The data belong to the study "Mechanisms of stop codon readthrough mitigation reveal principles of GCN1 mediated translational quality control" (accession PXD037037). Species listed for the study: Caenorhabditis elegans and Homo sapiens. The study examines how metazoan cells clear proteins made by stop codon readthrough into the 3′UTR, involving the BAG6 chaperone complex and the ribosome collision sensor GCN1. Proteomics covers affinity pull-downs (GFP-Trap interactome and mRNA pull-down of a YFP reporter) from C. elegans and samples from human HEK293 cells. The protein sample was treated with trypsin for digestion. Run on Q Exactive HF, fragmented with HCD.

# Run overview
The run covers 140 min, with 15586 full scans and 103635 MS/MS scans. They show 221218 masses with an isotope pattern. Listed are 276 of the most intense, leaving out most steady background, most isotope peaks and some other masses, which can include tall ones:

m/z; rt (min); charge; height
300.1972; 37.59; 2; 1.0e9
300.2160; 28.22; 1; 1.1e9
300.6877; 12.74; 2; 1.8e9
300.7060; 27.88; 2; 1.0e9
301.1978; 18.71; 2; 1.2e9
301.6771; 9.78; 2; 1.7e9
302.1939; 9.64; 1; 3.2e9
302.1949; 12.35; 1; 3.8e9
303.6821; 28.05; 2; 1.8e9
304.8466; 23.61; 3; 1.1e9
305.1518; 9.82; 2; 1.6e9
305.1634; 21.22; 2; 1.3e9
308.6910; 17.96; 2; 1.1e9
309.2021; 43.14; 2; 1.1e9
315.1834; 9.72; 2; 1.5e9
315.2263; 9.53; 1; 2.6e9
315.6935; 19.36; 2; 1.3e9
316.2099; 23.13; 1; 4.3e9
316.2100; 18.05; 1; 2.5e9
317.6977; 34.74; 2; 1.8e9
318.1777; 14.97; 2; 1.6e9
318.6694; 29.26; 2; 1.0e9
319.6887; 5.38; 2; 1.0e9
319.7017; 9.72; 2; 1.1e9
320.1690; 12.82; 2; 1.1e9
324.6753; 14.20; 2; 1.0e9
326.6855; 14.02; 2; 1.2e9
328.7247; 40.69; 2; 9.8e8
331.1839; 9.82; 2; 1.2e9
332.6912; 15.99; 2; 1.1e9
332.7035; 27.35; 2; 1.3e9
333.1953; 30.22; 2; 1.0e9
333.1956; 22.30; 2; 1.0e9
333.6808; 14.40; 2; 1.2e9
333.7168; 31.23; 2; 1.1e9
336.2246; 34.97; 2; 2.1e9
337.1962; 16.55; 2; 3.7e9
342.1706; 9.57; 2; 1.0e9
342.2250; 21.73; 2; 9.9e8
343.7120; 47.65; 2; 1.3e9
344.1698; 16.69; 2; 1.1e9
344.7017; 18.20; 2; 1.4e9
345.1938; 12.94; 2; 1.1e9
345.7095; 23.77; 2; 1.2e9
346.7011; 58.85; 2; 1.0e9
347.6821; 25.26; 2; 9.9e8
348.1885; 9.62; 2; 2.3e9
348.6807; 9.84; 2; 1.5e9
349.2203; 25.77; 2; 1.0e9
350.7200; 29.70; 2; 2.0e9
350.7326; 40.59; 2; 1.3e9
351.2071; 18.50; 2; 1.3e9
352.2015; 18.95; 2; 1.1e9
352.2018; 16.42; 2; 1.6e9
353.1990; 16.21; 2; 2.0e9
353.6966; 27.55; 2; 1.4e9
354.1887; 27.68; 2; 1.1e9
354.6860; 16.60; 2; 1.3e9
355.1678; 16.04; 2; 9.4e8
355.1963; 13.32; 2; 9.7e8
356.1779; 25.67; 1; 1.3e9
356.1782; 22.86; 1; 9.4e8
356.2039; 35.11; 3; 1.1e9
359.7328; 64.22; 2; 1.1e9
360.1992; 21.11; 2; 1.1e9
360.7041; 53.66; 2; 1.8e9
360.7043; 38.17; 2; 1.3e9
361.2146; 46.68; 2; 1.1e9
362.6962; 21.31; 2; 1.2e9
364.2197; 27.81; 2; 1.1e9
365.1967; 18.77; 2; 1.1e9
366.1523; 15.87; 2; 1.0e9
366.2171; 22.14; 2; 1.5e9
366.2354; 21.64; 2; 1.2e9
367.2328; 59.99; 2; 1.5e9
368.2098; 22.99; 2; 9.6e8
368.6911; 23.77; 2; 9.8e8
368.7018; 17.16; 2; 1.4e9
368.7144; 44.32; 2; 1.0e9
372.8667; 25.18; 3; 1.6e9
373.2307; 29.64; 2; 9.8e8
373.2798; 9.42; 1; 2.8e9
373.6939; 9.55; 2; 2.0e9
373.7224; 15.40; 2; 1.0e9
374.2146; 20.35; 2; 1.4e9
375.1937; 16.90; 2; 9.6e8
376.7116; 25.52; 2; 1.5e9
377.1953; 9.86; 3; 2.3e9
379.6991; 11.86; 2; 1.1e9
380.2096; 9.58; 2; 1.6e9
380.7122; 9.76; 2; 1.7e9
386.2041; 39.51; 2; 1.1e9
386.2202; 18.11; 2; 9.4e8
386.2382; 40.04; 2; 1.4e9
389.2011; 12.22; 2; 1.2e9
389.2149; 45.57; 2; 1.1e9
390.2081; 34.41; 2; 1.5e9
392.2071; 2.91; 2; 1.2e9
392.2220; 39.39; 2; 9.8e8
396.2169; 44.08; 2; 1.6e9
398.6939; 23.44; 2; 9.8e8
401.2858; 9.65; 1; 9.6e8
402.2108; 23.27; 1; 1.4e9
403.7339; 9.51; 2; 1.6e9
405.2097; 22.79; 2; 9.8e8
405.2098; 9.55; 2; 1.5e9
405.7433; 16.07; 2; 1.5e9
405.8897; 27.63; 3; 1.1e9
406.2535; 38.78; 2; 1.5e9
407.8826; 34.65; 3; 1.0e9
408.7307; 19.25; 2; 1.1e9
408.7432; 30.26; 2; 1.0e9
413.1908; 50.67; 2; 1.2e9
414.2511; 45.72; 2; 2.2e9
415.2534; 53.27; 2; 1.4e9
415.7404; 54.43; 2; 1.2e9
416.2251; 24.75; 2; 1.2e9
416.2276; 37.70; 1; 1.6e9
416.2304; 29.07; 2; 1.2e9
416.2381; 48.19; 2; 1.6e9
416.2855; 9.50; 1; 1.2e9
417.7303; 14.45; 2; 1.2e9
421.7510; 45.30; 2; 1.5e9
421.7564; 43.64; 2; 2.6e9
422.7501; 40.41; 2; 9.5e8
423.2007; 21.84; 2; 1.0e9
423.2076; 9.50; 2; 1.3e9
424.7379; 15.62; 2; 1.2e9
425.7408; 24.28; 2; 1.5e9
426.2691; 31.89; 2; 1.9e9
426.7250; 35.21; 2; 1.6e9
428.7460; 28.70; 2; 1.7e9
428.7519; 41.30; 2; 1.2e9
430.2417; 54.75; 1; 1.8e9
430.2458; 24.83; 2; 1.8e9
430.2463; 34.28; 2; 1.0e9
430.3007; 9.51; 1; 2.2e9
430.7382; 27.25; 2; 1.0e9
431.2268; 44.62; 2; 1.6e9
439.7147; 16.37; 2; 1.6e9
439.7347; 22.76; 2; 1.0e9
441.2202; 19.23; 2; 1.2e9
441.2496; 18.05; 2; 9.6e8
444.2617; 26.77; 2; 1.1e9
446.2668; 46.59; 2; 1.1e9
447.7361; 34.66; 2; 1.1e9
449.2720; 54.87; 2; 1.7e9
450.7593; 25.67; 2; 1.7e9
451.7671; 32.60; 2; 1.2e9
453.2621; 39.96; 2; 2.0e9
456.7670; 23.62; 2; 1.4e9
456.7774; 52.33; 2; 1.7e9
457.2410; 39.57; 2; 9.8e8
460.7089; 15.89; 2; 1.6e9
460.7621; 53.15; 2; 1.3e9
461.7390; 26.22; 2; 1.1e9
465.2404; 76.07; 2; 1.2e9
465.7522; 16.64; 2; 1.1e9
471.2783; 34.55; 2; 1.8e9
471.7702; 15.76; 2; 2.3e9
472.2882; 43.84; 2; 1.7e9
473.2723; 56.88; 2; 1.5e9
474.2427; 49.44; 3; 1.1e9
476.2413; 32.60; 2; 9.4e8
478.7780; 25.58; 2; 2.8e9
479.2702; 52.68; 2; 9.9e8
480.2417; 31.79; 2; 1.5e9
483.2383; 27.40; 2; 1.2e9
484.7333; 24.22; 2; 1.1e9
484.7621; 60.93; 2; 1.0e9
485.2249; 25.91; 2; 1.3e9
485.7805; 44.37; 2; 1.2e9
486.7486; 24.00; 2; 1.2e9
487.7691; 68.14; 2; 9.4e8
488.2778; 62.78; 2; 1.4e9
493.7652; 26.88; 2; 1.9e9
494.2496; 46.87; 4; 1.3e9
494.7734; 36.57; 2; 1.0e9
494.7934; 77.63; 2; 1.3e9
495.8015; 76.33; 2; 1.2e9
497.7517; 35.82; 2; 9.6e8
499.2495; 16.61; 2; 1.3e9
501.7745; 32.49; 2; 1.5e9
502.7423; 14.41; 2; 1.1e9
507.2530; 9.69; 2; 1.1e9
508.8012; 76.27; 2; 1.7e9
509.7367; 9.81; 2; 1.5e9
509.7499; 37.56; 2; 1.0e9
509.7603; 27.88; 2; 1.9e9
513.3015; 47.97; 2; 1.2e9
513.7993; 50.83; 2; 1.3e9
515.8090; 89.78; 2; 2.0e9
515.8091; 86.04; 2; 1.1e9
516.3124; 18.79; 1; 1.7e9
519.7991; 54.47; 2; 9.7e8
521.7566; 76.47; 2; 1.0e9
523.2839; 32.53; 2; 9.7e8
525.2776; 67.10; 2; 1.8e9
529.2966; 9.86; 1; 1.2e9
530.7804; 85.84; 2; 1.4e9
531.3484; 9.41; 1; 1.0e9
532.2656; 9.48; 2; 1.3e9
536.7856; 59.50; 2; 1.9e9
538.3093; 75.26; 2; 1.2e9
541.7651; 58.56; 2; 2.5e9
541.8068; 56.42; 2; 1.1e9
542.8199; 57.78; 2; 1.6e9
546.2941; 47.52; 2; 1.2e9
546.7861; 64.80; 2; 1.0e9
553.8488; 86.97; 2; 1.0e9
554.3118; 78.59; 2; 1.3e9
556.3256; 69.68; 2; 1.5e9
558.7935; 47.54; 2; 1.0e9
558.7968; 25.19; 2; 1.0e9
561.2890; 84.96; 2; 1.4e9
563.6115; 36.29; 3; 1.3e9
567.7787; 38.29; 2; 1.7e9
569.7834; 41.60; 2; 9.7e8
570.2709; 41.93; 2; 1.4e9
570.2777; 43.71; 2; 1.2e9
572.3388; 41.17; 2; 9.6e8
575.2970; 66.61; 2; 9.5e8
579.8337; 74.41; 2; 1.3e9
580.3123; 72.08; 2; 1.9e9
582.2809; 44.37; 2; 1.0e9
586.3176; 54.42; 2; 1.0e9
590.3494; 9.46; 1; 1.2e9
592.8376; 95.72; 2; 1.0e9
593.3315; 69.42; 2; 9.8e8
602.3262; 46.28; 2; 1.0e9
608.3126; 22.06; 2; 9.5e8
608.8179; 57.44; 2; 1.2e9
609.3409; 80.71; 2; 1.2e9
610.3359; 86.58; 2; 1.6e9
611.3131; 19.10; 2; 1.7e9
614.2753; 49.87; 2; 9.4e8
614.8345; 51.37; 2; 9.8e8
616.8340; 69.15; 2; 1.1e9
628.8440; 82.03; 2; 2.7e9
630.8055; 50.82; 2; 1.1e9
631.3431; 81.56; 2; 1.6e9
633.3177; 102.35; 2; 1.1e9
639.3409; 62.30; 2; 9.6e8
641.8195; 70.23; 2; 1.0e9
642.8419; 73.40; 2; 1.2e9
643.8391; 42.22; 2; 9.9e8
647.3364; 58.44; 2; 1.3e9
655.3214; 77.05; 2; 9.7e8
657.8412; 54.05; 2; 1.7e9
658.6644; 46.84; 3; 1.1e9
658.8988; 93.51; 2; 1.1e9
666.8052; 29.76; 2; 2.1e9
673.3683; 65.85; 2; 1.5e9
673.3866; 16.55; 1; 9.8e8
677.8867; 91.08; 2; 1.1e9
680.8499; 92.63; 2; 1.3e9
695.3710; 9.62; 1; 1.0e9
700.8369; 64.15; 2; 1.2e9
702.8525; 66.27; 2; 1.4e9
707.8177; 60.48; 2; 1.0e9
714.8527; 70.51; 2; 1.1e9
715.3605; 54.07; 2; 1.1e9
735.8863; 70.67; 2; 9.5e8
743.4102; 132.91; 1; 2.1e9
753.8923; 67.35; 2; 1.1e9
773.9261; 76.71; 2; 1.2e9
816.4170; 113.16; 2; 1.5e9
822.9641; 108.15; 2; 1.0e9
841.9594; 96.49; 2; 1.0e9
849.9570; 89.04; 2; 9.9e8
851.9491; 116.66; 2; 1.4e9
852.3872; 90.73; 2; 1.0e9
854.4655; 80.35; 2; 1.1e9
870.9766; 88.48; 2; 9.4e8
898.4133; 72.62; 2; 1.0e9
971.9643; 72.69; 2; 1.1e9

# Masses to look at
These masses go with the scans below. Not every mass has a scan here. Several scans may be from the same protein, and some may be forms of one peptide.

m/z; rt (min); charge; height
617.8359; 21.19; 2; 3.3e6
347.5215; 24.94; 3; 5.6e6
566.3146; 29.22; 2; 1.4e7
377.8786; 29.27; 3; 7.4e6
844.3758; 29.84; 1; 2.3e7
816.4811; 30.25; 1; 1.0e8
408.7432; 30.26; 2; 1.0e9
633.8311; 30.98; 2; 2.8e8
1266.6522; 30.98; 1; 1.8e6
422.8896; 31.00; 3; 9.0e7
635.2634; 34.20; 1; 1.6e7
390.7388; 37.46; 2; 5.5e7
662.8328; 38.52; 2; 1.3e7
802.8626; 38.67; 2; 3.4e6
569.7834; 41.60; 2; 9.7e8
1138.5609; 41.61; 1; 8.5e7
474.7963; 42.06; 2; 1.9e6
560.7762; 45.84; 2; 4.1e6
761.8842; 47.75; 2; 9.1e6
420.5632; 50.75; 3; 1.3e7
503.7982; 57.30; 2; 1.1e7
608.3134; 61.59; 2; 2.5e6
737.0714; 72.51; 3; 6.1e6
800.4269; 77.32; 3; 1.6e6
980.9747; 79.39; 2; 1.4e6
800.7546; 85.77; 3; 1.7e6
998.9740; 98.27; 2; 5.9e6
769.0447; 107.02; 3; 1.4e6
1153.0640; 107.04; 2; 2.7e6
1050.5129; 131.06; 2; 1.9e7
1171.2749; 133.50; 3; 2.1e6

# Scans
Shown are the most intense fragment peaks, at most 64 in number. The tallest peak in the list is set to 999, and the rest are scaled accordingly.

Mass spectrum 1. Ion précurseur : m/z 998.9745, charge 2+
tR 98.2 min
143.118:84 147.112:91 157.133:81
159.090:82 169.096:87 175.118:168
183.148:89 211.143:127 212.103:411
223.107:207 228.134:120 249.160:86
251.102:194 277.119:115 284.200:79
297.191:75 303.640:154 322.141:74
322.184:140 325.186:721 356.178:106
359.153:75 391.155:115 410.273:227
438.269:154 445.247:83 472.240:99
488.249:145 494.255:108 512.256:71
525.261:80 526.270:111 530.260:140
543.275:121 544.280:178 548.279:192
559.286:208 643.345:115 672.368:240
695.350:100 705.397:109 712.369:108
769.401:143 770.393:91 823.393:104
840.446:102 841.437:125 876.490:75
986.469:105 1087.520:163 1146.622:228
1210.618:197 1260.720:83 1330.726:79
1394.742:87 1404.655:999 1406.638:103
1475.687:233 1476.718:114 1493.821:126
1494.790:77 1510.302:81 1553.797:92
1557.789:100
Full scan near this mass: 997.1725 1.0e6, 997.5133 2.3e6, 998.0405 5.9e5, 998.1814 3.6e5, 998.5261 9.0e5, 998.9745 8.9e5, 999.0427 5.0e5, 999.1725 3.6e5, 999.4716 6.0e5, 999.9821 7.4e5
Likeliest peptide: SYTGLAPGYTYQFPEFR (99%)
Protein: RNA-binding protein Musashi homolog 1 (MSI1, O43347, Homo sapiens)
Fragment matches: 175.118: y1, 322.184: y2, 548.279: y4, 695.350: y5, 986.469: y7, 1087.520: y8, 1404.655: y11, 1475.687: y12, 823.393: y14++, 251.102: b2, 391.155: b4-H2O, 223.107: a2, 322.141: int. YTG

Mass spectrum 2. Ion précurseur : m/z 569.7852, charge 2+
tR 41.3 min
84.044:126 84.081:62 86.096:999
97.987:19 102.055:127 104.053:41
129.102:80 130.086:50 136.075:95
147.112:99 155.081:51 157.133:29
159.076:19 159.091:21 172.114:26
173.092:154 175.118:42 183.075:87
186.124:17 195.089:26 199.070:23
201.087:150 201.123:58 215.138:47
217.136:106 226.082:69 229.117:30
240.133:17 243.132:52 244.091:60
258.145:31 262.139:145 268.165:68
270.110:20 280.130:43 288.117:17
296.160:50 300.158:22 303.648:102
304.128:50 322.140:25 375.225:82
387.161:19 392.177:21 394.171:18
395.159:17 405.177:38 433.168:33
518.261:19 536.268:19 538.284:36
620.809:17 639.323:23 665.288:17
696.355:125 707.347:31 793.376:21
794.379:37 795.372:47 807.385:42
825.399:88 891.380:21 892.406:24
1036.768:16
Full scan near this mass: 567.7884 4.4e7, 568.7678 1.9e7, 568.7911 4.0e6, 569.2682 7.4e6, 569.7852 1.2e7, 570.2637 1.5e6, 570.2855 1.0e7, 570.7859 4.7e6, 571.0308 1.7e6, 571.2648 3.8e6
Likeliest peptide: EAIEGTYIDK (99%)
Protein: Small ribosomal subunit protein uS17 (RPS11, P62280, Homo sapiens)
Fragment matches: 147.112: y1, 262.139: y2, 375.225: y3, 538.284: y4, 696.355: y6, 825.399: y7, 201.087: b2, 129.102: y1-H2O, 130.086: y1-NH3, 807.385: y7-H2O, 183.075: b2-H2O, 296.160: b3-H2O, 102.055: a1, 173.092: a2, 159.076: int. GT, 201.123: int. ID-CO, 215.138: int. IE-CO, 229.117: int. ID, 243.132: int. IE, 270.110: int. EGT-H2O, 288.117: int. EGT, 300.158: int. IEG, 304.128: int. GTY-H2O, 322.140: int. GTY, 84.044: imm(E-H2O), 84.081: imm(K-NH3), 86.096: imm(L/I), 136.075: imm(Y)

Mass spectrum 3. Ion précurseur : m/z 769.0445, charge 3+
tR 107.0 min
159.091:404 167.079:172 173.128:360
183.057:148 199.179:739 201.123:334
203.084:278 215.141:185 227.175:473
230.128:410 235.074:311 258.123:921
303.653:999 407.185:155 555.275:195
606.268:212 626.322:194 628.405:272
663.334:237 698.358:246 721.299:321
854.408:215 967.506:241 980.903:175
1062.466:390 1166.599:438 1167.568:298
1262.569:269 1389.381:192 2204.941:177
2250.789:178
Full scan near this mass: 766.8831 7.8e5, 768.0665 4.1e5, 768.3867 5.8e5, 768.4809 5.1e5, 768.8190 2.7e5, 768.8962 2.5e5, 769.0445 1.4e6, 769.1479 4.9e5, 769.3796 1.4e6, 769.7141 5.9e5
Likeliest peptide: ILGADLDVVM(+15.99)SLNNLDEESNK (90%)
Protein: NADPH--cytochrome P450 reductase (POR, P16435, Homo sapiens)
Fragment matches: 606.268: y5, 721.299: y6, 1062.466: y9, 1262.569: y11, 227.175: b2, 199.179: a2

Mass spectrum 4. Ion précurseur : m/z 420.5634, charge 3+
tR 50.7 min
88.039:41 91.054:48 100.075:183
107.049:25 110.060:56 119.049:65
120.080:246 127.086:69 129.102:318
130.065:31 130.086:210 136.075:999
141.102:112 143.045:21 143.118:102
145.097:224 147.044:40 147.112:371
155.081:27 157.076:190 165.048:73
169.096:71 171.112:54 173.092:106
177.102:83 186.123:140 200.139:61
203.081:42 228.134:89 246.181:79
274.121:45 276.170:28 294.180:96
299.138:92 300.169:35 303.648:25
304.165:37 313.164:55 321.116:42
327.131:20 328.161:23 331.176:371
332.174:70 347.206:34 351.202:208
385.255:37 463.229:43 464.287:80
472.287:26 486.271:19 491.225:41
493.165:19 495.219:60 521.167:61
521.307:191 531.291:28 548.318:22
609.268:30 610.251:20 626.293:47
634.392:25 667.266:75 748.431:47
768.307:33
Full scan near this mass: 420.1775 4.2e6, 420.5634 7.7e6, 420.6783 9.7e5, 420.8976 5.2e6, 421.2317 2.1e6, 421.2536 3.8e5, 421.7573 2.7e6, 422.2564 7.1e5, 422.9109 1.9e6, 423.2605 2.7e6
Likeliest peptide: YYK(+57.02)NIGLGFK (80%); (+57.02)-YYKNIGLGFK (10%)
Positional isomers that this scan does not fully resolve.
Protein: Small ribosomal subunit protein uS17 (RPS11, P62280, Homo sapiens)
Fragment matches, assuming the first: 147.112: y1, 294.180: y2, 351.202: y3, 464.287: y4, 521.307: y5, 634.392: y6, 748.431: y7, 327.131: b2, 626.293: b4, 129.102: y1-H2O, 130.086: y1-NH3, 276.170: y2-H2O, 495.219: b3-NH3, 609.268: b4-NH3, 299.138: a2, 143.118: int. IG-CO, 171.112: int. IG, 200.139: int. NI-CO, 228.134: int. NI, 300.169: int. K(+57.02)N, 463.229: int. YK(+57.02)N, 120.080: imm(F), 136.075: imm(Y)

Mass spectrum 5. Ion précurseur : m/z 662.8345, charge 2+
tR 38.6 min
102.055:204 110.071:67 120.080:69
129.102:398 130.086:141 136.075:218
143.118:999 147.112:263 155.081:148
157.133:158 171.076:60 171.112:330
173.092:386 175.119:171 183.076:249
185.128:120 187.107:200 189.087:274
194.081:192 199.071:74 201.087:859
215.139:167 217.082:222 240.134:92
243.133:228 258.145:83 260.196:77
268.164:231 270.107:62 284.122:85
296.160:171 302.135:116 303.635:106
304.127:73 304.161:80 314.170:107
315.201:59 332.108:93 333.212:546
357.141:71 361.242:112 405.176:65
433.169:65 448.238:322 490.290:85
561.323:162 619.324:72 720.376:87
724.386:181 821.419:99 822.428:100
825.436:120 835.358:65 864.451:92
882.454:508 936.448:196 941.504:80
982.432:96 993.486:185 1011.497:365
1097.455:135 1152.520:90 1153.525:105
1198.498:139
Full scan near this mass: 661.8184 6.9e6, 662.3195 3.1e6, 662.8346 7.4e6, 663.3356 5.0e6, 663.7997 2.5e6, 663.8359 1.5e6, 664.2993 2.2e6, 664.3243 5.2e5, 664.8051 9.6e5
Against scan 2, the neutral mass is about 186.10 Da heavier. The peaks in common include that scan's b2 and y1. Moved by the same mass: scan 2's y2 to 448.238 (y3 here), y3 to 561.323 (y4 here), y4 to 724.386 (y5 here), y6 to 882.454 (y7 here), y7 to 1011.497 (y8 here).
Likeliest peptide: EAIEGTYIDK(+58.01)K (75%)
Protein: Small ribosomal subunit protein uS17 (RPS11, P62280, Homo sapiens), if the peptide is right
Fragment matches: 147.112: y1, 333.212: y2, 448.238: y3, 561.323: y4, 724.386: y5, 825.436: y6, 882.454: y7, 1011.497: y8, 201.087: b2, 314.170: b3, 129.102: y1-H2O, 130.086: y1-NH3, 315.201: y2-H2O, 864.451: y7-H2O, 993.486: y8-H2O, 183.076: b2-H2O, 296.160: b3-H2O, 102.055: a1, 173.092: a2, 157.133: int. AI-CO, 185.128: int. AI, 215.139: int. IE-CO, 243.133: int. IE, 302.135: int. DK(+58.01), 136.075: imm(Y)

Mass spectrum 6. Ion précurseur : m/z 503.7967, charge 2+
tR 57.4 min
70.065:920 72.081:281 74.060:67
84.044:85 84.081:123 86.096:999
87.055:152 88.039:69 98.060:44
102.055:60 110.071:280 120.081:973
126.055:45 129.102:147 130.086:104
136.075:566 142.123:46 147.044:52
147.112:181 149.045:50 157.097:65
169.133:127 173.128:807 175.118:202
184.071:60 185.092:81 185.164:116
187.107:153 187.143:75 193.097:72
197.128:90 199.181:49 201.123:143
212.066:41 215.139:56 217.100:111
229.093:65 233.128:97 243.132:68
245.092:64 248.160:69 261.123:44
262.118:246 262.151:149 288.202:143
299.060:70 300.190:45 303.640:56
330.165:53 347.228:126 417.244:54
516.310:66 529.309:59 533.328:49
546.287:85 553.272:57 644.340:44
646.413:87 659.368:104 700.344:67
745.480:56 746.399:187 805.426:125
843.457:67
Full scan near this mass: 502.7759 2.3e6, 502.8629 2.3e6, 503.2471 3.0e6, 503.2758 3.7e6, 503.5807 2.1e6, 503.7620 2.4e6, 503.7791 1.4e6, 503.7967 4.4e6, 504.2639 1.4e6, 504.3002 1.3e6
Likeliest peptide: FNVLK(+58.01)VTK (75%)
Protein: Small ribosomal subunit protein uS17 (RPS11, P62280, Homo sapiens), if the peptide is right
Fragment matches: 147.112: y1, 248.160: y2, 347.228: y3, 533.328: y4, 646.413: y5, 745.480: y6, 262.118: b2, 129.102: y1-H2O, 130.086: y1-NH3, 245.092: b2-NH3, 843.457: b7-NH3, 72.081: imm(V), 74.060: imm(T), 84.081: imm(K-NH3), 86.096: imm(L/I), 87.055: imm(N), 120.081: imm(F)

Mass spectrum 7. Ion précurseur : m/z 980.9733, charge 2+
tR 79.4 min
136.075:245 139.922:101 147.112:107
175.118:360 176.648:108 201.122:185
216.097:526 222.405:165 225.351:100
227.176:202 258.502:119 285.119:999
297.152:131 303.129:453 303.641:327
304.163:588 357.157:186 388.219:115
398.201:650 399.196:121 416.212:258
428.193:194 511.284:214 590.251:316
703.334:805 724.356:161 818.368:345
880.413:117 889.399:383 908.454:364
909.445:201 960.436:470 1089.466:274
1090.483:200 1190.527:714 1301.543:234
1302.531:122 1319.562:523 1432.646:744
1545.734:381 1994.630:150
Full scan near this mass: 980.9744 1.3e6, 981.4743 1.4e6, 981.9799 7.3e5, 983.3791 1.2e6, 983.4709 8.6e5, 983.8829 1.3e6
Likeliest peptide: TNSIILETEAADLGNDER (99%)
Protein: Trafficking kinesin-binding protein 1 (TRAK1, Q9UPV9, Homo sapiens)
Fragment matches: 175.118: y1, 304.163: y2, 590.251: y5, 703.334: y6, 818.368: y7, 889.399: y8, 960.436: y9, 1190.527: y11, 1319.562: y12, 1432.646: y13, 1545.734: y14, 216.097: b2, 303.129: b3, 416.212: b4, 1302.531: y12-NH3, 285.119: b3-H2O, 398.201: b4-H2O, 511.284: b5-H2O, 388.219: a4, 201.122: int. SI, 227.176: int. II

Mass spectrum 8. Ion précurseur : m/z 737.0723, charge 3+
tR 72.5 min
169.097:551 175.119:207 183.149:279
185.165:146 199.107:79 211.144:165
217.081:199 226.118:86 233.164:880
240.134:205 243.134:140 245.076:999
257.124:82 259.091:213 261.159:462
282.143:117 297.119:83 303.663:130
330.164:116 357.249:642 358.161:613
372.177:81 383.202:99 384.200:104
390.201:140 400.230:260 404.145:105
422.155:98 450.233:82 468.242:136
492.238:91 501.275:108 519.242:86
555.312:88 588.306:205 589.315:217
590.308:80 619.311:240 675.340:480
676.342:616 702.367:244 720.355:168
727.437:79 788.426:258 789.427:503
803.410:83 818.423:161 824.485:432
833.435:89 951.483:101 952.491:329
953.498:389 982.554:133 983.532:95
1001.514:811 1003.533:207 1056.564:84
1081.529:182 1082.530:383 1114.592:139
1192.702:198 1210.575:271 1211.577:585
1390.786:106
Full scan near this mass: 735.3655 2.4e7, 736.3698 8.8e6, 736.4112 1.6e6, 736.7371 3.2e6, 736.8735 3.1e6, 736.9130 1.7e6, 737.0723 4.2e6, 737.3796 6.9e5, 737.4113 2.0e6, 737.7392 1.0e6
Likeliest peptide: PAASGPLSHPTPLSAPPSSVPLK at M+1 (90%)
Fragment matches: 357.249: y3, 727.437: y7, 824.485: y8, 982.554: y10, 1192.702: y12, 1390.786: y14, 169.097: b2, 240.134: b3, 818.423: b9, 833.435: b18++

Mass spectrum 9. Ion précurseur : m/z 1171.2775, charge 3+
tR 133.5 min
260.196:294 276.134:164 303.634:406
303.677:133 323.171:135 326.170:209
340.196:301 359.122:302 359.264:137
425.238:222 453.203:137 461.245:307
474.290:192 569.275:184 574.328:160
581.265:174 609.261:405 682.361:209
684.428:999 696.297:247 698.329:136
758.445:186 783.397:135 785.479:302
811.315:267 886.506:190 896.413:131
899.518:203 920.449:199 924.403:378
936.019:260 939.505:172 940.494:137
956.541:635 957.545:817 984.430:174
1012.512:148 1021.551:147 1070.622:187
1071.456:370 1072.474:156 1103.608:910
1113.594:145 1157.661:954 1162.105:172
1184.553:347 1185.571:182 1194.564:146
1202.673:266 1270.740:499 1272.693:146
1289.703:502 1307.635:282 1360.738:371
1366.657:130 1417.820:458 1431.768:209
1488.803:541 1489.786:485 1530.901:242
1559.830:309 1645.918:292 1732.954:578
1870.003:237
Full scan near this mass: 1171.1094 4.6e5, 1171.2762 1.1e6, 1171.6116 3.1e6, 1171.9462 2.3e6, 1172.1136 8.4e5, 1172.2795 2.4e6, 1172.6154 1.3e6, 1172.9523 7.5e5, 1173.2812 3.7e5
Likeliest peptide: GDNPNKPM(+15.99)NPLITGVFGAIAGAASVFGNTPLDVIK (99%)
Protein: Tricarboxylate transport protein, mitochondrial (SLC25A1, P53007, Homo sapiens)
Fragment matches: 260.196: y2, 359.264: y3, 474.290: y4, 684.428: y6, 785.479: y7, 899.518: y8, 956.541: y9, 1103.608: y10, 1202.673: y11, 1289.703: y12, 1360.738: y13, 1431.768: y14, 1488.803: y15, 1559.830: y16, 984.430: b9, 1194.564: b11, 1307.635: b12, 920.449: b18++, 1012.512: b20++, 939.505: y9-NH3, 1272.693: y12-NH3, 609.261: b6-NH3, 276.134: int. FGA, 326.170: int. PLD, 340.196: int. PNK, 425.238: int. PLDV, 569.275: int. PM(+15.99)NPL, 682.361: int. PM(+15.99)NPLI, 698.329: int. PNKPM(+15.99)N

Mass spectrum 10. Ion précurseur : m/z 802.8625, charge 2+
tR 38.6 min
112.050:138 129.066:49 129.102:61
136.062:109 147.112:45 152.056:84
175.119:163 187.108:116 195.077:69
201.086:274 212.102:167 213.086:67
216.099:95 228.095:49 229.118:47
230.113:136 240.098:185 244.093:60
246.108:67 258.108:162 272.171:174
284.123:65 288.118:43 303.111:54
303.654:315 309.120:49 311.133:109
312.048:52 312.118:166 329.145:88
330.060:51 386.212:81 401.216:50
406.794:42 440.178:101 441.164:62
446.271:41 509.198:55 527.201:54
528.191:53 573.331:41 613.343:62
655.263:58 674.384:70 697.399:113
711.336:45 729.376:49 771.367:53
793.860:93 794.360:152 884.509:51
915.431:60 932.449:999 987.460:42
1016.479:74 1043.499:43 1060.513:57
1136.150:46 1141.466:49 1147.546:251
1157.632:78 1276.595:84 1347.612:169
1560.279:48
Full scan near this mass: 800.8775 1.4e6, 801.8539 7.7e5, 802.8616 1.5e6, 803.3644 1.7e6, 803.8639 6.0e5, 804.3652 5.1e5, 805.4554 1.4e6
Likeliest peptide: unknown

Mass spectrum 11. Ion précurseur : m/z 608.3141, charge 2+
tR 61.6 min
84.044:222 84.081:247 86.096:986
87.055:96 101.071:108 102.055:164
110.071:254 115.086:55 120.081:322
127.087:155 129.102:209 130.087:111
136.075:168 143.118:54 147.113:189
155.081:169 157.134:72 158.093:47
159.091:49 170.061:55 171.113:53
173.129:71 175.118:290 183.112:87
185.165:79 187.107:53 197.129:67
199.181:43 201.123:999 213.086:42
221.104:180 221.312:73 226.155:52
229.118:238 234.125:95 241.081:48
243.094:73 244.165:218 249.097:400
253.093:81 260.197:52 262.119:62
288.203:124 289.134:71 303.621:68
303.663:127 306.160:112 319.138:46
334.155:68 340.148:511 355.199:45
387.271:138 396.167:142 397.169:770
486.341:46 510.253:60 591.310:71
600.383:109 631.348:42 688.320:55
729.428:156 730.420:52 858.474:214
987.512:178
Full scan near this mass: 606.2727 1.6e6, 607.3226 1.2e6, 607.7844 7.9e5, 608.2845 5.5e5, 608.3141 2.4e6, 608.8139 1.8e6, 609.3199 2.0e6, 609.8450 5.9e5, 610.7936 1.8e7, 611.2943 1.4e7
Likeliest peptide: DLEEENVVLR (99%)
Protein: Trafficking kinesin-binding protein 1 (TRAK1, Q9UPV9, Homo sapiens)
Fragment matches: 175.118: y1, 288.203: y2, 387.271: y3, 486.341: y4, 600.383: y5, 729.428: y6, 858.474: y7, 987.512: y8, 229.118: b2, 158.093: y1-NH3, 340.148: b3-H2O, 201.123: a2, 84.044: imm(E-H2O), 86.096: imm(L/I), 87.055: imm(N), 102.055: imm(E)

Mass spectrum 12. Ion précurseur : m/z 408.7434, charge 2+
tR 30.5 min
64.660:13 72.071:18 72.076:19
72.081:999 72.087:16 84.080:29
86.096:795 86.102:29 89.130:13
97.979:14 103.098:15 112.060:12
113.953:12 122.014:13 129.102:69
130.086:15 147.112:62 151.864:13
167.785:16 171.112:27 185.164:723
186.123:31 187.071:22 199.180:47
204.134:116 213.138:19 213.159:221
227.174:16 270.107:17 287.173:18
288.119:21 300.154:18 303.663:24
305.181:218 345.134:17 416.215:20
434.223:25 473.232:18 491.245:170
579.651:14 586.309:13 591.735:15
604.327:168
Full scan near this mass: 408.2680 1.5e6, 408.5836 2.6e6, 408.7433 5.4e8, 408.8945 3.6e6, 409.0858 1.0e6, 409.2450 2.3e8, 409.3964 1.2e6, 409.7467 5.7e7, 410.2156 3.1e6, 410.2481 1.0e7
Likeliest peptide: VLLGETGK (99%)
Protein: Small ribosomal subunit protein uS17 (RPS11, P62280, Homo sapiens)
Fragment matches: 147.112: y1, 204.134: y2, 305.181: y3, 434.223: y4, 491.245: y5, 604.327: y6, 213.159: b2, 129.102: y1-H2O, 130.086: y1-NH3, 186.123: y2-H2O, 287.173: y3-H2O, 416.215: y4-H2O, 473.232: y5-H2O, 185.164: a2, 171.112: int. LG, 187.071: int. GE, 199.180: int. LL-CO, 227.174: int. LL, 270.107: int. GET-H2O, 288.119: int. GET, 300.154: int. LGE, 72.081: imm(V), 84.080: imm(K-NH3), 86.096: imm(L/I)

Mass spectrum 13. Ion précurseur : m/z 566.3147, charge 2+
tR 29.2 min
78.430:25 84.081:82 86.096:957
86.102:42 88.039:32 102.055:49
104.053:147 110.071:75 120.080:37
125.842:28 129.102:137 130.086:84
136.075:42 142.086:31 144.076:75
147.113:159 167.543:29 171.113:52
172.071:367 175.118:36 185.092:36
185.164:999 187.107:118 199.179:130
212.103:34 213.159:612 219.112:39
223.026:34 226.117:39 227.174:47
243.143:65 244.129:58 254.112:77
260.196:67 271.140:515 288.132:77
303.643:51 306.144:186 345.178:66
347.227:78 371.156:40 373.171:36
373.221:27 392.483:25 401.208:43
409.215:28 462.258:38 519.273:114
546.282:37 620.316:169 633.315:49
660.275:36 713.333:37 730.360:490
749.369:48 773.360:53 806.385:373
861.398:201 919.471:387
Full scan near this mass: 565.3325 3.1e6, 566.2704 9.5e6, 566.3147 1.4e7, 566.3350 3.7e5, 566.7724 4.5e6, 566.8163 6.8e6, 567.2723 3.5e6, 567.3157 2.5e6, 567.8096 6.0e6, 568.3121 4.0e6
Compared with scan 12, the neutral mass is about 315.14 Da heavier. The peaks in common include that scan's b2 and y1. Moved by the same mass: scan 12's y2 to 519.273 (y4 here), y3 to 620.316 (y5 here), y4 to 749.369 (y6 here), y5 to 806.385 (y7 here), y6 to 919.471 (y8 here).
Likeliest peptide: VLLGETGK(+58.01)EK (70%)
Protein: Small ribosomal subunit protein uS17 (RPS11, P62280, Homo sapiens), if the peptide is right
Fragment matches: 147.113: y1, 462.258: y3, 519.273: y4, 620.316: y5, 749.369: y6, 806.385: y7, 919.471: y8, 213.159: b2, 129.102: y1-H2O, 130.086: y1-NH3, 185.164: a2, 171.113: int. LG, 199.179: int. LL-CO, 227.174: int. LL, 244.129: int. GK(+58.01), 345.178: int. TGK(+58.01), 373.171: int. GK(+58.01)E, 84.081: imm(K-NH3), 86.096: imm(L/I), 102.055: imm(E)

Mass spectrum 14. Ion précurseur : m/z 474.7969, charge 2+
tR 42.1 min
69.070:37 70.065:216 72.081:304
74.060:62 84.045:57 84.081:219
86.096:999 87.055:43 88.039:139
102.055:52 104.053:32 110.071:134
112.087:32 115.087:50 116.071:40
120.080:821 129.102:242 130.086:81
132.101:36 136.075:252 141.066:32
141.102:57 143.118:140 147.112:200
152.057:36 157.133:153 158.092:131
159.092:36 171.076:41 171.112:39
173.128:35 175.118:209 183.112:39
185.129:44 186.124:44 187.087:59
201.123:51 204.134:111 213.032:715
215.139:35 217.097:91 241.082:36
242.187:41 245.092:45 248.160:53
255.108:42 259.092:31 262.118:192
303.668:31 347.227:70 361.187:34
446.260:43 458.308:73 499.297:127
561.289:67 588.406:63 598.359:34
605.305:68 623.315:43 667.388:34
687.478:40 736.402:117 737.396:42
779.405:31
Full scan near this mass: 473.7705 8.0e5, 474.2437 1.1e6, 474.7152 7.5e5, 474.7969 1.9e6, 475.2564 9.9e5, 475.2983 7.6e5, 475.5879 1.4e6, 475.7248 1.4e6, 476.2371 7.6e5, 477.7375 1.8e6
Likeliest peptide: FNVLKVTK (99%)
Protein: Small ribosomal subunit protein uS17 (RPS11, P62280, Homo sapiens)
Fragment matches: 147.112: y1, 248.160: y2, 347.227: y3, 588.406: y5, 687.478: y6, 262.118: b2, 361.187: b3, 129.102: y1-H2O, 130.086: y1-NH3, 245.092: b2-NH3, 72.081: imm(V), 74.060: imm(T), 84.081: imm(K-NH3), 86.096: imm(L/I), 87.055: imm(N), 120.080: imm(F)

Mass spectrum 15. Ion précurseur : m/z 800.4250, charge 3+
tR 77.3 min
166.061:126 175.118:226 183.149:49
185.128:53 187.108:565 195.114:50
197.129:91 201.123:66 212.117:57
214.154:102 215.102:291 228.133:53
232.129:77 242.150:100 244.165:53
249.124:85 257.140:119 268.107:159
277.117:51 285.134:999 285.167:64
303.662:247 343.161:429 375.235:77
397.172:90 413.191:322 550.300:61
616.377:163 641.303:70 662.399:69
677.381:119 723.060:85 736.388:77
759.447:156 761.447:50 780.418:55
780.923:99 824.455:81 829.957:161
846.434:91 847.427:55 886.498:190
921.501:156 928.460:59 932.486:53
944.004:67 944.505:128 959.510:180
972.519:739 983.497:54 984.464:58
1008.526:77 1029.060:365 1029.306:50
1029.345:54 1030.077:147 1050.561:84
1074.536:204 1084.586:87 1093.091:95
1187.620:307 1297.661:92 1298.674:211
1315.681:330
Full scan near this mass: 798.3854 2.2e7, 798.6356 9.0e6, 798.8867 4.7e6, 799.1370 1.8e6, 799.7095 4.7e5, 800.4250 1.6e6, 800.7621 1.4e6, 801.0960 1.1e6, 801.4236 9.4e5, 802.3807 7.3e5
Likeliest peptide: DVQIGDIVTVGEC(+57.02)RPLSK(+57.02)TVR (40%)
Protein: Small ribosomal subunit protein uS17 (RPS11, P62280, Homo sapiens), if the peptide is right
Fragment matches: 175.118: y1, 375.235: y3, 780.418: y13++, 829.957: y14++, 886.498: y15++, 944.004: y16++, 972.519: y17++, 1029.060: y18++, 1093.091: y19++, 215.102: b2, 343.161: b3, 1084.586: y19-NH3++, 187.108: a2, 780.923: y13++ iso1, 944.505: y16++ iso1

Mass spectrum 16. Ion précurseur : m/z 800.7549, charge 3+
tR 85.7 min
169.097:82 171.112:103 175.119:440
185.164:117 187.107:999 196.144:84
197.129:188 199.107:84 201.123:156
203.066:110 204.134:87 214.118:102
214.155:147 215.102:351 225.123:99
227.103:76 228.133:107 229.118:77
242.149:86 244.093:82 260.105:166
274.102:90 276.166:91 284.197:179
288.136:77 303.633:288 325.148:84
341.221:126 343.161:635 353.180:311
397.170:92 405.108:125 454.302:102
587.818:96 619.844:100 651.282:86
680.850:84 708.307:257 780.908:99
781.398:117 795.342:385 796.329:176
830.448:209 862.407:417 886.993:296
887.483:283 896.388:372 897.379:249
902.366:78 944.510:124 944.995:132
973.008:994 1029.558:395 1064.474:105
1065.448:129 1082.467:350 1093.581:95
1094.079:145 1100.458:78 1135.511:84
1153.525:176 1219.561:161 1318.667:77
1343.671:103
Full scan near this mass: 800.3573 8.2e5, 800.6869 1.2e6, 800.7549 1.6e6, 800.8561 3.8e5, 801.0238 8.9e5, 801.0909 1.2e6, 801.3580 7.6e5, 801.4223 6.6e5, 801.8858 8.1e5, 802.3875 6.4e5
Likeliest peptide: DVQIGDIVTVGEC(+57.02)RPLSK(+58.01)TVR (65%)
Protein: Small ribosomal subunit protein uS17 (RPS11, P62280, Homo sapiens), if the peptide is right
Fragment matches: 175.119: y1, 587.818: y9++, 680.850: y11++, 780.908: y13++, 830.448: y14++, 886.993: y15++, 944.510: y16++, 973.008: y17++, 1029.558: y18++, 1093.581: y19++, 215.102: b2, 343.161: b3, 1343.671: y11-NH3, 325.148: b3-H2O, 187.107: a2, 171.112: int. IG, 201.123: int. VT, 214.155: int. QI-CO, 228.133: int. VQ, 229.118: int. DI, 242.149: int. QI, 1094.079: y19++ iso1

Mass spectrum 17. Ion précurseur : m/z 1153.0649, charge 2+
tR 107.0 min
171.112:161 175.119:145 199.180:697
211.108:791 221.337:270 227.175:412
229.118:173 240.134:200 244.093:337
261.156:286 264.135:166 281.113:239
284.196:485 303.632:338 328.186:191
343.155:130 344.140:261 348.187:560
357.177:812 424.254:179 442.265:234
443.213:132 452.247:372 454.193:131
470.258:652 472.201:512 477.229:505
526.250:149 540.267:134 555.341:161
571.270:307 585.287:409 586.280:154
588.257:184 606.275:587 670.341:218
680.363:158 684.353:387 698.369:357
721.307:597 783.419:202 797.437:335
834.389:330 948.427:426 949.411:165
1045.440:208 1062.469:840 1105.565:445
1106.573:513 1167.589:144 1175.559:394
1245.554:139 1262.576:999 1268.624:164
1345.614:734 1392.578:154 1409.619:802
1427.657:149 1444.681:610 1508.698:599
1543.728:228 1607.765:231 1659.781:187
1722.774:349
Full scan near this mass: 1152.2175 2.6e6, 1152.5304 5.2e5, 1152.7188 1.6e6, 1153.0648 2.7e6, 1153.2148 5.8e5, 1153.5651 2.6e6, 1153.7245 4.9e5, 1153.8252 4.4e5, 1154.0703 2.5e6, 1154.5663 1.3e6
Same neutral mass as scan 3, in a different charge state and at about the same time. The peaks in common include scan 3's b2, y5, y6, y9 and y11.
Likeliest peptide: ILGADLDVVM(+15.99)SLNNLDEESNK (99%)
Protein: NADPH--cytochrome P450 reductase (POR, P16435, Homo sapiens)
Fragment matches: 261.156: y2, 348.187: y3, 477.229: y4, 606.275: y5, 721.307: y6, 834.389: y7, 948.427: y8, 1062.469: y9, 1175.559: y10, 1262.576: y11, 1409.619: y12, 1508.698: y13, 1607.765: y14, 1722.774: y15, 227.175: b2, 284.196: b3, 470.258: b5, 698.369: b7, 797.437: b8, 588.257: y5-H2O, 1045.440: y9-NH3, 1245.554: y11-NH3, 1345.614: y12-CH4SO, 1392.578: y12-NH3, 1444.681: y13-CH4SO, 452.247: b5-H2O, 680.363: b7-H2O, 199.180: a2, 442.265: a5, 171.112: int. LG, 229.118: int. DL, 244.093: int. GAD, 328.186: int. LDV, 357.177: int. LGAD, 443.213: int. DLDV, 472.201: int. NLDE

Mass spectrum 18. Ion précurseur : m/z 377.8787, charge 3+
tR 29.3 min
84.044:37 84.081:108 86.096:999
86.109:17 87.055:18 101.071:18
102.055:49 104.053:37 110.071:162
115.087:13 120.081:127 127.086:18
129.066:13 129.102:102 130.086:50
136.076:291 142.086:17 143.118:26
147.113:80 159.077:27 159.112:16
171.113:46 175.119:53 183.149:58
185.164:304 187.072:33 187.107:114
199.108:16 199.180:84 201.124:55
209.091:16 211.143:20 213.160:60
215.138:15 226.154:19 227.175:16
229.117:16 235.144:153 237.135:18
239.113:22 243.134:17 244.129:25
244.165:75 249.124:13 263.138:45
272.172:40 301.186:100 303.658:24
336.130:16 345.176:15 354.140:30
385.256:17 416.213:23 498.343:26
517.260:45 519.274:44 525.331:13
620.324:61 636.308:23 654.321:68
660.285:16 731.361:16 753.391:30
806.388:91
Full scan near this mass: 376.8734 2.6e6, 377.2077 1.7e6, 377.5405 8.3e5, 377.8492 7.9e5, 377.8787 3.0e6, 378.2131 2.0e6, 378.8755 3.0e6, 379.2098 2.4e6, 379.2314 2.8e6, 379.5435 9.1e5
Relative to scan 12, this peptide measures about 315.14 Da heavier. Shared peaks include that scan's b2 and y1. Moved by the same mass: scan 12's y2 to 519.274 (y4 here), y3 to 620.324 (y5 here), y5 to 806.388 (y7 here).
Likeliest peptide: VLLGETGK(+58.01)EK (70%)
Protein: Small ribosomal subunit protein uS17 (RPS11, P62280, Homo sapiens), if the peptide is right
Fragment matches: 147.113: y1, 519.274: y4, 620.324: y5, 806.388: y7, 213.160: b2, 129.102: y1-H2O, 130.086: y1-NH3, 731.361: y6-H2O, 185.164: a2, 143.118: int. LG-CO, 159.077: int. TG, 171.113: int. LG, 187.072: int. GE, 199.180: int. LL-CO, 227.175: int. LL, 244.129: int. GK(+58.01), 345.176: int. TGK(+58.01), 84.044: imm(E-H2O), 84.081: imm(K-NH3), 86.096: imm(L/I), 102.055: imm(E)

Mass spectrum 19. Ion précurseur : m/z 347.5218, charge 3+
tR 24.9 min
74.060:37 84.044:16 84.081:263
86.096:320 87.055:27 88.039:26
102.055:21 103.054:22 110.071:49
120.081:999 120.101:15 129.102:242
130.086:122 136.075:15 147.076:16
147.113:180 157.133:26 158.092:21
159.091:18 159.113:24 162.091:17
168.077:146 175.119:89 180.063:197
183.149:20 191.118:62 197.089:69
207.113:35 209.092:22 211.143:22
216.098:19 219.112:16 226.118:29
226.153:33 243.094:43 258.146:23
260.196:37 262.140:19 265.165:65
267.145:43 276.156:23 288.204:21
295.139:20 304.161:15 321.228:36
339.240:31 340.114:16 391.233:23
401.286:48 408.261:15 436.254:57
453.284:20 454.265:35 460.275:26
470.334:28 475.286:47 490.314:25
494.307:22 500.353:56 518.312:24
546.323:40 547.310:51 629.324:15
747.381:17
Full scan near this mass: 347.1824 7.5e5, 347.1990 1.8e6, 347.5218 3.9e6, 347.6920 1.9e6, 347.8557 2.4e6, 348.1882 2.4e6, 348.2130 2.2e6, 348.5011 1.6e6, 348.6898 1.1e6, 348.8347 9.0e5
Likeliest peptide: unassigned

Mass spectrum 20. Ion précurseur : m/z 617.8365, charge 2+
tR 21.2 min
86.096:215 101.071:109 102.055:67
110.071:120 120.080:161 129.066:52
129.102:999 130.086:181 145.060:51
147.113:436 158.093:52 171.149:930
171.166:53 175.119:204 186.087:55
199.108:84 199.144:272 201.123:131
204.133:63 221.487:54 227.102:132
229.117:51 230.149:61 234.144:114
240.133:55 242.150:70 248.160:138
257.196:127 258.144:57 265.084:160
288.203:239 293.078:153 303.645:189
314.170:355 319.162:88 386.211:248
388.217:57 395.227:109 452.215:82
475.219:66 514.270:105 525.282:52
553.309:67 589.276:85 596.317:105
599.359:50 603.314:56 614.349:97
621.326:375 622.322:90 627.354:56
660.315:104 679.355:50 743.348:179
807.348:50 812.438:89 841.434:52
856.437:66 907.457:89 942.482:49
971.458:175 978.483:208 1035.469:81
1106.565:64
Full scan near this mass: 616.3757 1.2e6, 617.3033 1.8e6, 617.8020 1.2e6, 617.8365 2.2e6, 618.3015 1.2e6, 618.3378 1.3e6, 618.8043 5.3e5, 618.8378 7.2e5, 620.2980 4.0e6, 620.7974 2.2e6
Likeliest peptide: KKEEVPEFTK (99%)
Protein: NADPH--cytochrome P450 reductase (POR, P16435, Homo sapiens)
Fragment matches: 147.113: y1, 248.160: y2, 395.227: y3, 621.326: y5, 978.483: y8, 1106.565: y9, 257.196: b2, 614.349: b5, 129.102: y1-H2O, 130.086: y1-NH3, 230.149: y2-H2O, 603.314: y5-H2O, 475.219: int. PEFT, 102.055: imm(E), 120.080: imm(F)
Another precursor seems to contribute: VVDLM(+15.99)AHM(+15.99)ASK (2+, m/z 617.30): 199.144: b2, 234.144: y2, 314.170: b3, 452.215: y4, 589.276: y5, 660.315: y6, 807.348: y7

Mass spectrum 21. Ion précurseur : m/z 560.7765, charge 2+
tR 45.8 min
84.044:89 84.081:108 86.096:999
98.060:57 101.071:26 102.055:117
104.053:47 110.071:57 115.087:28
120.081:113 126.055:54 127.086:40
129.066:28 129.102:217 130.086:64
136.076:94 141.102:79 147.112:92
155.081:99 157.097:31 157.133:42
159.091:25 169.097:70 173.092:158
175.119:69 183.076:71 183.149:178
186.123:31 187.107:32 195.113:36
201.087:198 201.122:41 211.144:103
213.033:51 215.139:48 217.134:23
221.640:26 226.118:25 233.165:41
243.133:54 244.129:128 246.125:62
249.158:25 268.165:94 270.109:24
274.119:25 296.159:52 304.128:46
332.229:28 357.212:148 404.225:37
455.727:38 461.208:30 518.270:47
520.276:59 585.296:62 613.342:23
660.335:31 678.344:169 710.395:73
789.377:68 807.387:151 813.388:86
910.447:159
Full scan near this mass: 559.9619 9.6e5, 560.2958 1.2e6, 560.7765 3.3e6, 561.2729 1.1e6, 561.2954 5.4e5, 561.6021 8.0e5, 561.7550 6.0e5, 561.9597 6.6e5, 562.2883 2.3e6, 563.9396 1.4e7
Relative to scan 2, this peptide measures about 18.02 Da lighter. Shared peaks include scan 2's b2 and y1. Shifted by that mass: scan 2's y2 to 244.129, y3 to 357.212, y4 to 520.276, y6 to 678.344, y7 to 807.387.
Likeliest peptide: EAIEGTYID(-18.01)K (90%)
Protein: Small ribosomal subunit protein uS17 (RPS11, P62280, Homo sapiens)
Fragment matches: 147.112: y1, 244.129: y2, 357.212: y3, 520.276: y4, 678.344: y6, 807.387: y7, 201.087: b2, 129.102: y1-H2O, 130.086: y1-NH3, 226.118: y2-H2O, 660.335: y6-H2O, 789.377: y7-H2O, 183.076: b2-H2O, 296.159: b3-H2O, 102.055: a1, 173.092: a2, 215.139: int. IE-CO, 243.133: int. IE, 84.044: imm(E-H2O), 84.081: imm(K-NH3), 86.096: imm(L/I), 136.076: imm(Y)

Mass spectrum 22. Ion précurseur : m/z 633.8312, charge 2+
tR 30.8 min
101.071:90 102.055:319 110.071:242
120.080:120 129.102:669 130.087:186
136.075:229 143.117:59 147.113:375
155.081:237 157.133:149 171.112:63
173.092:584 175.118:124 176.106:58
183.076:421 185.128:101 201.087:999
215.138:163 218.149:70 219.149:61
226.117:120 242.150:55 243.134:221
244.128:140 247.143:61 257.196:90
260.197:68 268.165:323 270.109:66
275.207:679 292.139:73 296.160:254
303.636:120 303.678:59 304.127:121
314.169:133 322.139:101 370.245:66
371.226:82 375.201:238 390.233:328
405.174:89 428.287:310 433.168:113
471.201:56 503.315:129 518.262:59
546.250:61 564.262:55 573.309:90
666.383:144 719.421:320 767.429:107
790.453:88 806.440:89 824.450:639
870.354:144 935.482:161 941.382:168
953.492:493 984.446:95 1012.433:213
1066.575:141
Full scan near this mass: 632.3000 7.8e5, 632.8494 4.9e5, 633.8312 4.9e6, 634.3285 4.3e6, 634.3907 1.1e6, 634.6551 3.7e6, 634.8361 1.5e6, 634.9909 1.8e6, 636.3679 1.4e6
Relative to scan 2, the neutral mass is about 128.09 Da heavier. Recurring here: that scan's b2 and y1. Shifted by that mass: scan 2's y2 to 390.233 (y3 here), y3 to 503.315 (y4 here), y4 to 666.383 (y5 here), y6 to 824.450 (y7 here), y7 to 953.492 (y8 here).
Likeliest peptide: EAIEGTYIDKK (99%)
Protein: Small ribosomal subunit protein uS17 (RPS11, P62280, Homo sapiens)
Fragment matches: 147.113: y1, 275.207: y2, 390.233: y3, 503.315: y4, 666.383: y5, 767.429: y6, 824.450: y7, 953.492: y8, 1066.575: y9, 201.087: b2, 314.169: b3, 129.102: y1-H2O, 130.087: y1-NH3, 257.196: y2-H2O, 806.440: y7-H2O, 935.482: y8-H2O, 183.076: b2-H2O, 296.160: b3-H2O, 102.055: a1, 173.092: a2, 157.133: int. AI-CO, 185.128: int. AI, 215.138: int. IE-CO, 243.134: int. IE, 244.128: int. DK, 304.127: int. GTY-H2O, 322.139: int. GTY, 136.075: imm(Y)
Another precursor seems to contribute: ARPDDEEGAAVAPGHPLAK (3+, m/z 634.32): 218.149: y2, 428.287: y4, 719.421: y7, 790.453: y8, 870.354: b8, 1012.433: b10

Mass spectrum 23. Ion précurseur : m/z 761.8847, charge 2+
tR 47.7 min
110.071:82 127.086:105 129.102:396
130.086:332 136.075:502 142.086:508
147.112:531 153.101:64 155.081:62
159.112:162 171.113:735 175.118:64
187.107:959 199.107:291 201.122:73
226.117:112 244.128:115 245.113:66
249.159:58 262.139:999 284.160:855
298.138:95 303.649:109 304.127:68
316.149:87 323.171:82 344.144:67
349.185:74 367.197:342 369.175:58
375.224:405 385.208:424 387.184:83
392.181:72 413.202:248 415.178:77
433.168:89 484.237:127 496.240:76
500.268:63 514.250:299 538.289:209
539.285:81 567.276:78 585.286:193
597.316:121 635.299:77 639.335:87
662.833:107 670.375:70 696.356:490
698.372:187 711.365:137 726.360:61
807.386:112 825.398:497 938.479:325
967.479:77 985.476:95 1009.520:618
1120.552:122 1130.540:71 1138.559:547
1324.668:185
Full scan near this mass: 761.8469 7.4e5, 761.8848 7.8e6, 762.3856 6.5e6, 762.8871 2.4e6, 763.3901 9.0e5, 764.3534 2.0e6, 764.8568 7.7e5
Relative to scan 2, this peptide measures about 384.20 Da heavier. Recurring here: scan 2's y1, y2, y3, y4, y6 and y7. Shifted by that mass: that scan's b2 to 585.286 (b5 here).
Likeliest peptide: TPK(+58.01)EAIEGTYIDK (75%)
Protein: Small ribosomal subunit protein uS17 (RPS11, P62280, Homo sapiens), if the peptide is right
Fragment matches: 147.112: y1, 262.139: y2, 375.224: y3, 538.289: y4, 639.335: y5, 696.356: y6, 825.398: y7, 413.202: y7++, 938.479: y8, 1009.520: y9, 1138.559: y10, 1324.668: y11, 662.833: y11++, 711.365: y12++, 199.107: b2, 385.208: b3, 514.250: b4, 585.286: b5, 698.372: b6, 985.476: b9, 129.102: y1-H2O, 130.086: y1-NH3, 244.128: y2-H2O, 245.113: y2-NH3, 807.386: y7-H2O, 1120.552: y10-H2O, 367.197: b3-H2O, 496.240: b4-H2O, 567.276: b5-H2O, 967.479: b9-H2O, 484.237: b9-H2O++, 1130.540: b10-H2O, 171.113: a2, 670.375: a6, 284.160: int. PK(+58.01), 298.138: int. K(+58.01)E-H2O, 316.149: int. K(+58.01)E, 369.175: int. K(+58.01)EA-H2O, 387.184: int. K(+58.01)EA, 392.181: int. YID, 500.268: int. K(+58.01)EAI, 136.075: imm(Y)

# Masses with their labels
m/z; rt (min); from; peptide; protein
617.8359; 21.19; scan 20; KKEEVPEFTK; POR
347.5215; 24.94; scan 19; not assigned; -
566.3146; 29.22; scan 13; VLLGETGK(+58.01)EK (uncertain); RPS11, if the peptide is right
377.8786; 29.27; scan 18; VLLGETGK(+58.01)EK (uncertain); RPS11, if the peptide is right
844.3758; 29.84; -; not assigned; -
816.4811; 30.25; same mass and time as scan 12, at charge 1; VLLGETGK; RPS11
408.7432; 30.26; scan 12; VLLGETGK; RPS11
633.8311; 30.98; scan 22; EAIEGTYIDKK; RPS11
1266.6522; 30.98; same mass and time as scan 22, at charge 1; EAIEGTYIDKK; RPS11
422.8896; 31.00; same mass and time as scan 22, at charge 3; EAIEGTYIDKK; RPS11
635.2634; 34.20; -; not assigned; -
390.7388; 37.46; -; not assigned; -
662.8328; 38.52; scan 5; EAIEGTYIDK(+58.01)K (uncertain); RPS11, if the peptide is right
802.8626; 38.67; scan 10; not assigned; -
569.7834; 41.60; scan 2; EAIEGTYIDK; RPS11
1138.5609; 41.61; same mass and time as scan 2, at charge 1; EAIEGTYIDK; RPS11
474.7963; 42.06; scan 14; FNVLKVTK; RPS11
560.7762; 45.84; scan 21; EAIEGTYID(-18.01)K; RPS11
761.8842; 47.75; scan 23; TPK(+58.01)EAIEGTYIDK (uncertain); RPS11, if the peptide is right
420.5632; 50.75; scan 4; YYK(+57.02)NIGLGFK (site uncertain); RPS11
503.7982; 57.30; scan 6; FNVLK(+58.01)VTK (uncertain); RPS11, if the peptide is right
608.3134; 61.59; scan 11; DLEEENVVLR; TRAK1
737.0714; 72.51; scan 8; PAASGPLSHPTPLSAPPSSVPLK at M+1; -
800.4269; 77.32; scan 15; DVQIGDIVTVGEC(+57.02)RPLSK(+57.02)TVR (only a guess); RPS11, if the peptide is right
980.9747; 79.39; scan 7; TNSIILETEAADLGNDER; TRAK1
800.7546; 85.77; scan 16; DVQIGDIVTVGEC(+57.02)RPLSK(+58.01)TVR (uncertain); RPS11, if the peptide is right
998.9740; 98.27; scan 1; SYTGLAPGYTYQFPEFR; MSI1
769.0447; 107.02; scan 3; ILGADLDVVM(+15.99)SLNNLDEESNK; POR
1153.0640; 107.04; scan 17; ILGADLDVVM(+15.99)SLNNLDEESNK; POR
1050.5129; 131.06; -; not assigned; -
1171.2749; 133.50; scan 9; GDNPNKPM(+15.99)NPLITGVFGAIAGAASVFGNTPLDVIK; SLC25A1

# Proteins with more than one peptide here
- Scans 2, 4, 12, 14, 21 and 22: 5 peptides of Small ribosomal subunit protein uS17 (RPS11, P62280, Homo sapiens). These scans cover residues 23-30, 36-45, 49-59 and 140-147 of its 158 residues. Scans 5, 6, 13, 15, 16, 18 and 23 may belong here too.
- Scans 3, 17 and 20: 2 peptides of NADPH--cytochrome P450 reductase (POR, P16435, Homo sapiens). These scans cover residues 47-56 and 337-357 of its 677 residues.
- Scans 7 and 11: 2 peptides of Trafficking kinesin-binding protein 1 (TRAK1, Q9UPV9, Homo sapiens). These scans cover residues 219-228 and 463-480 of its 953 residues.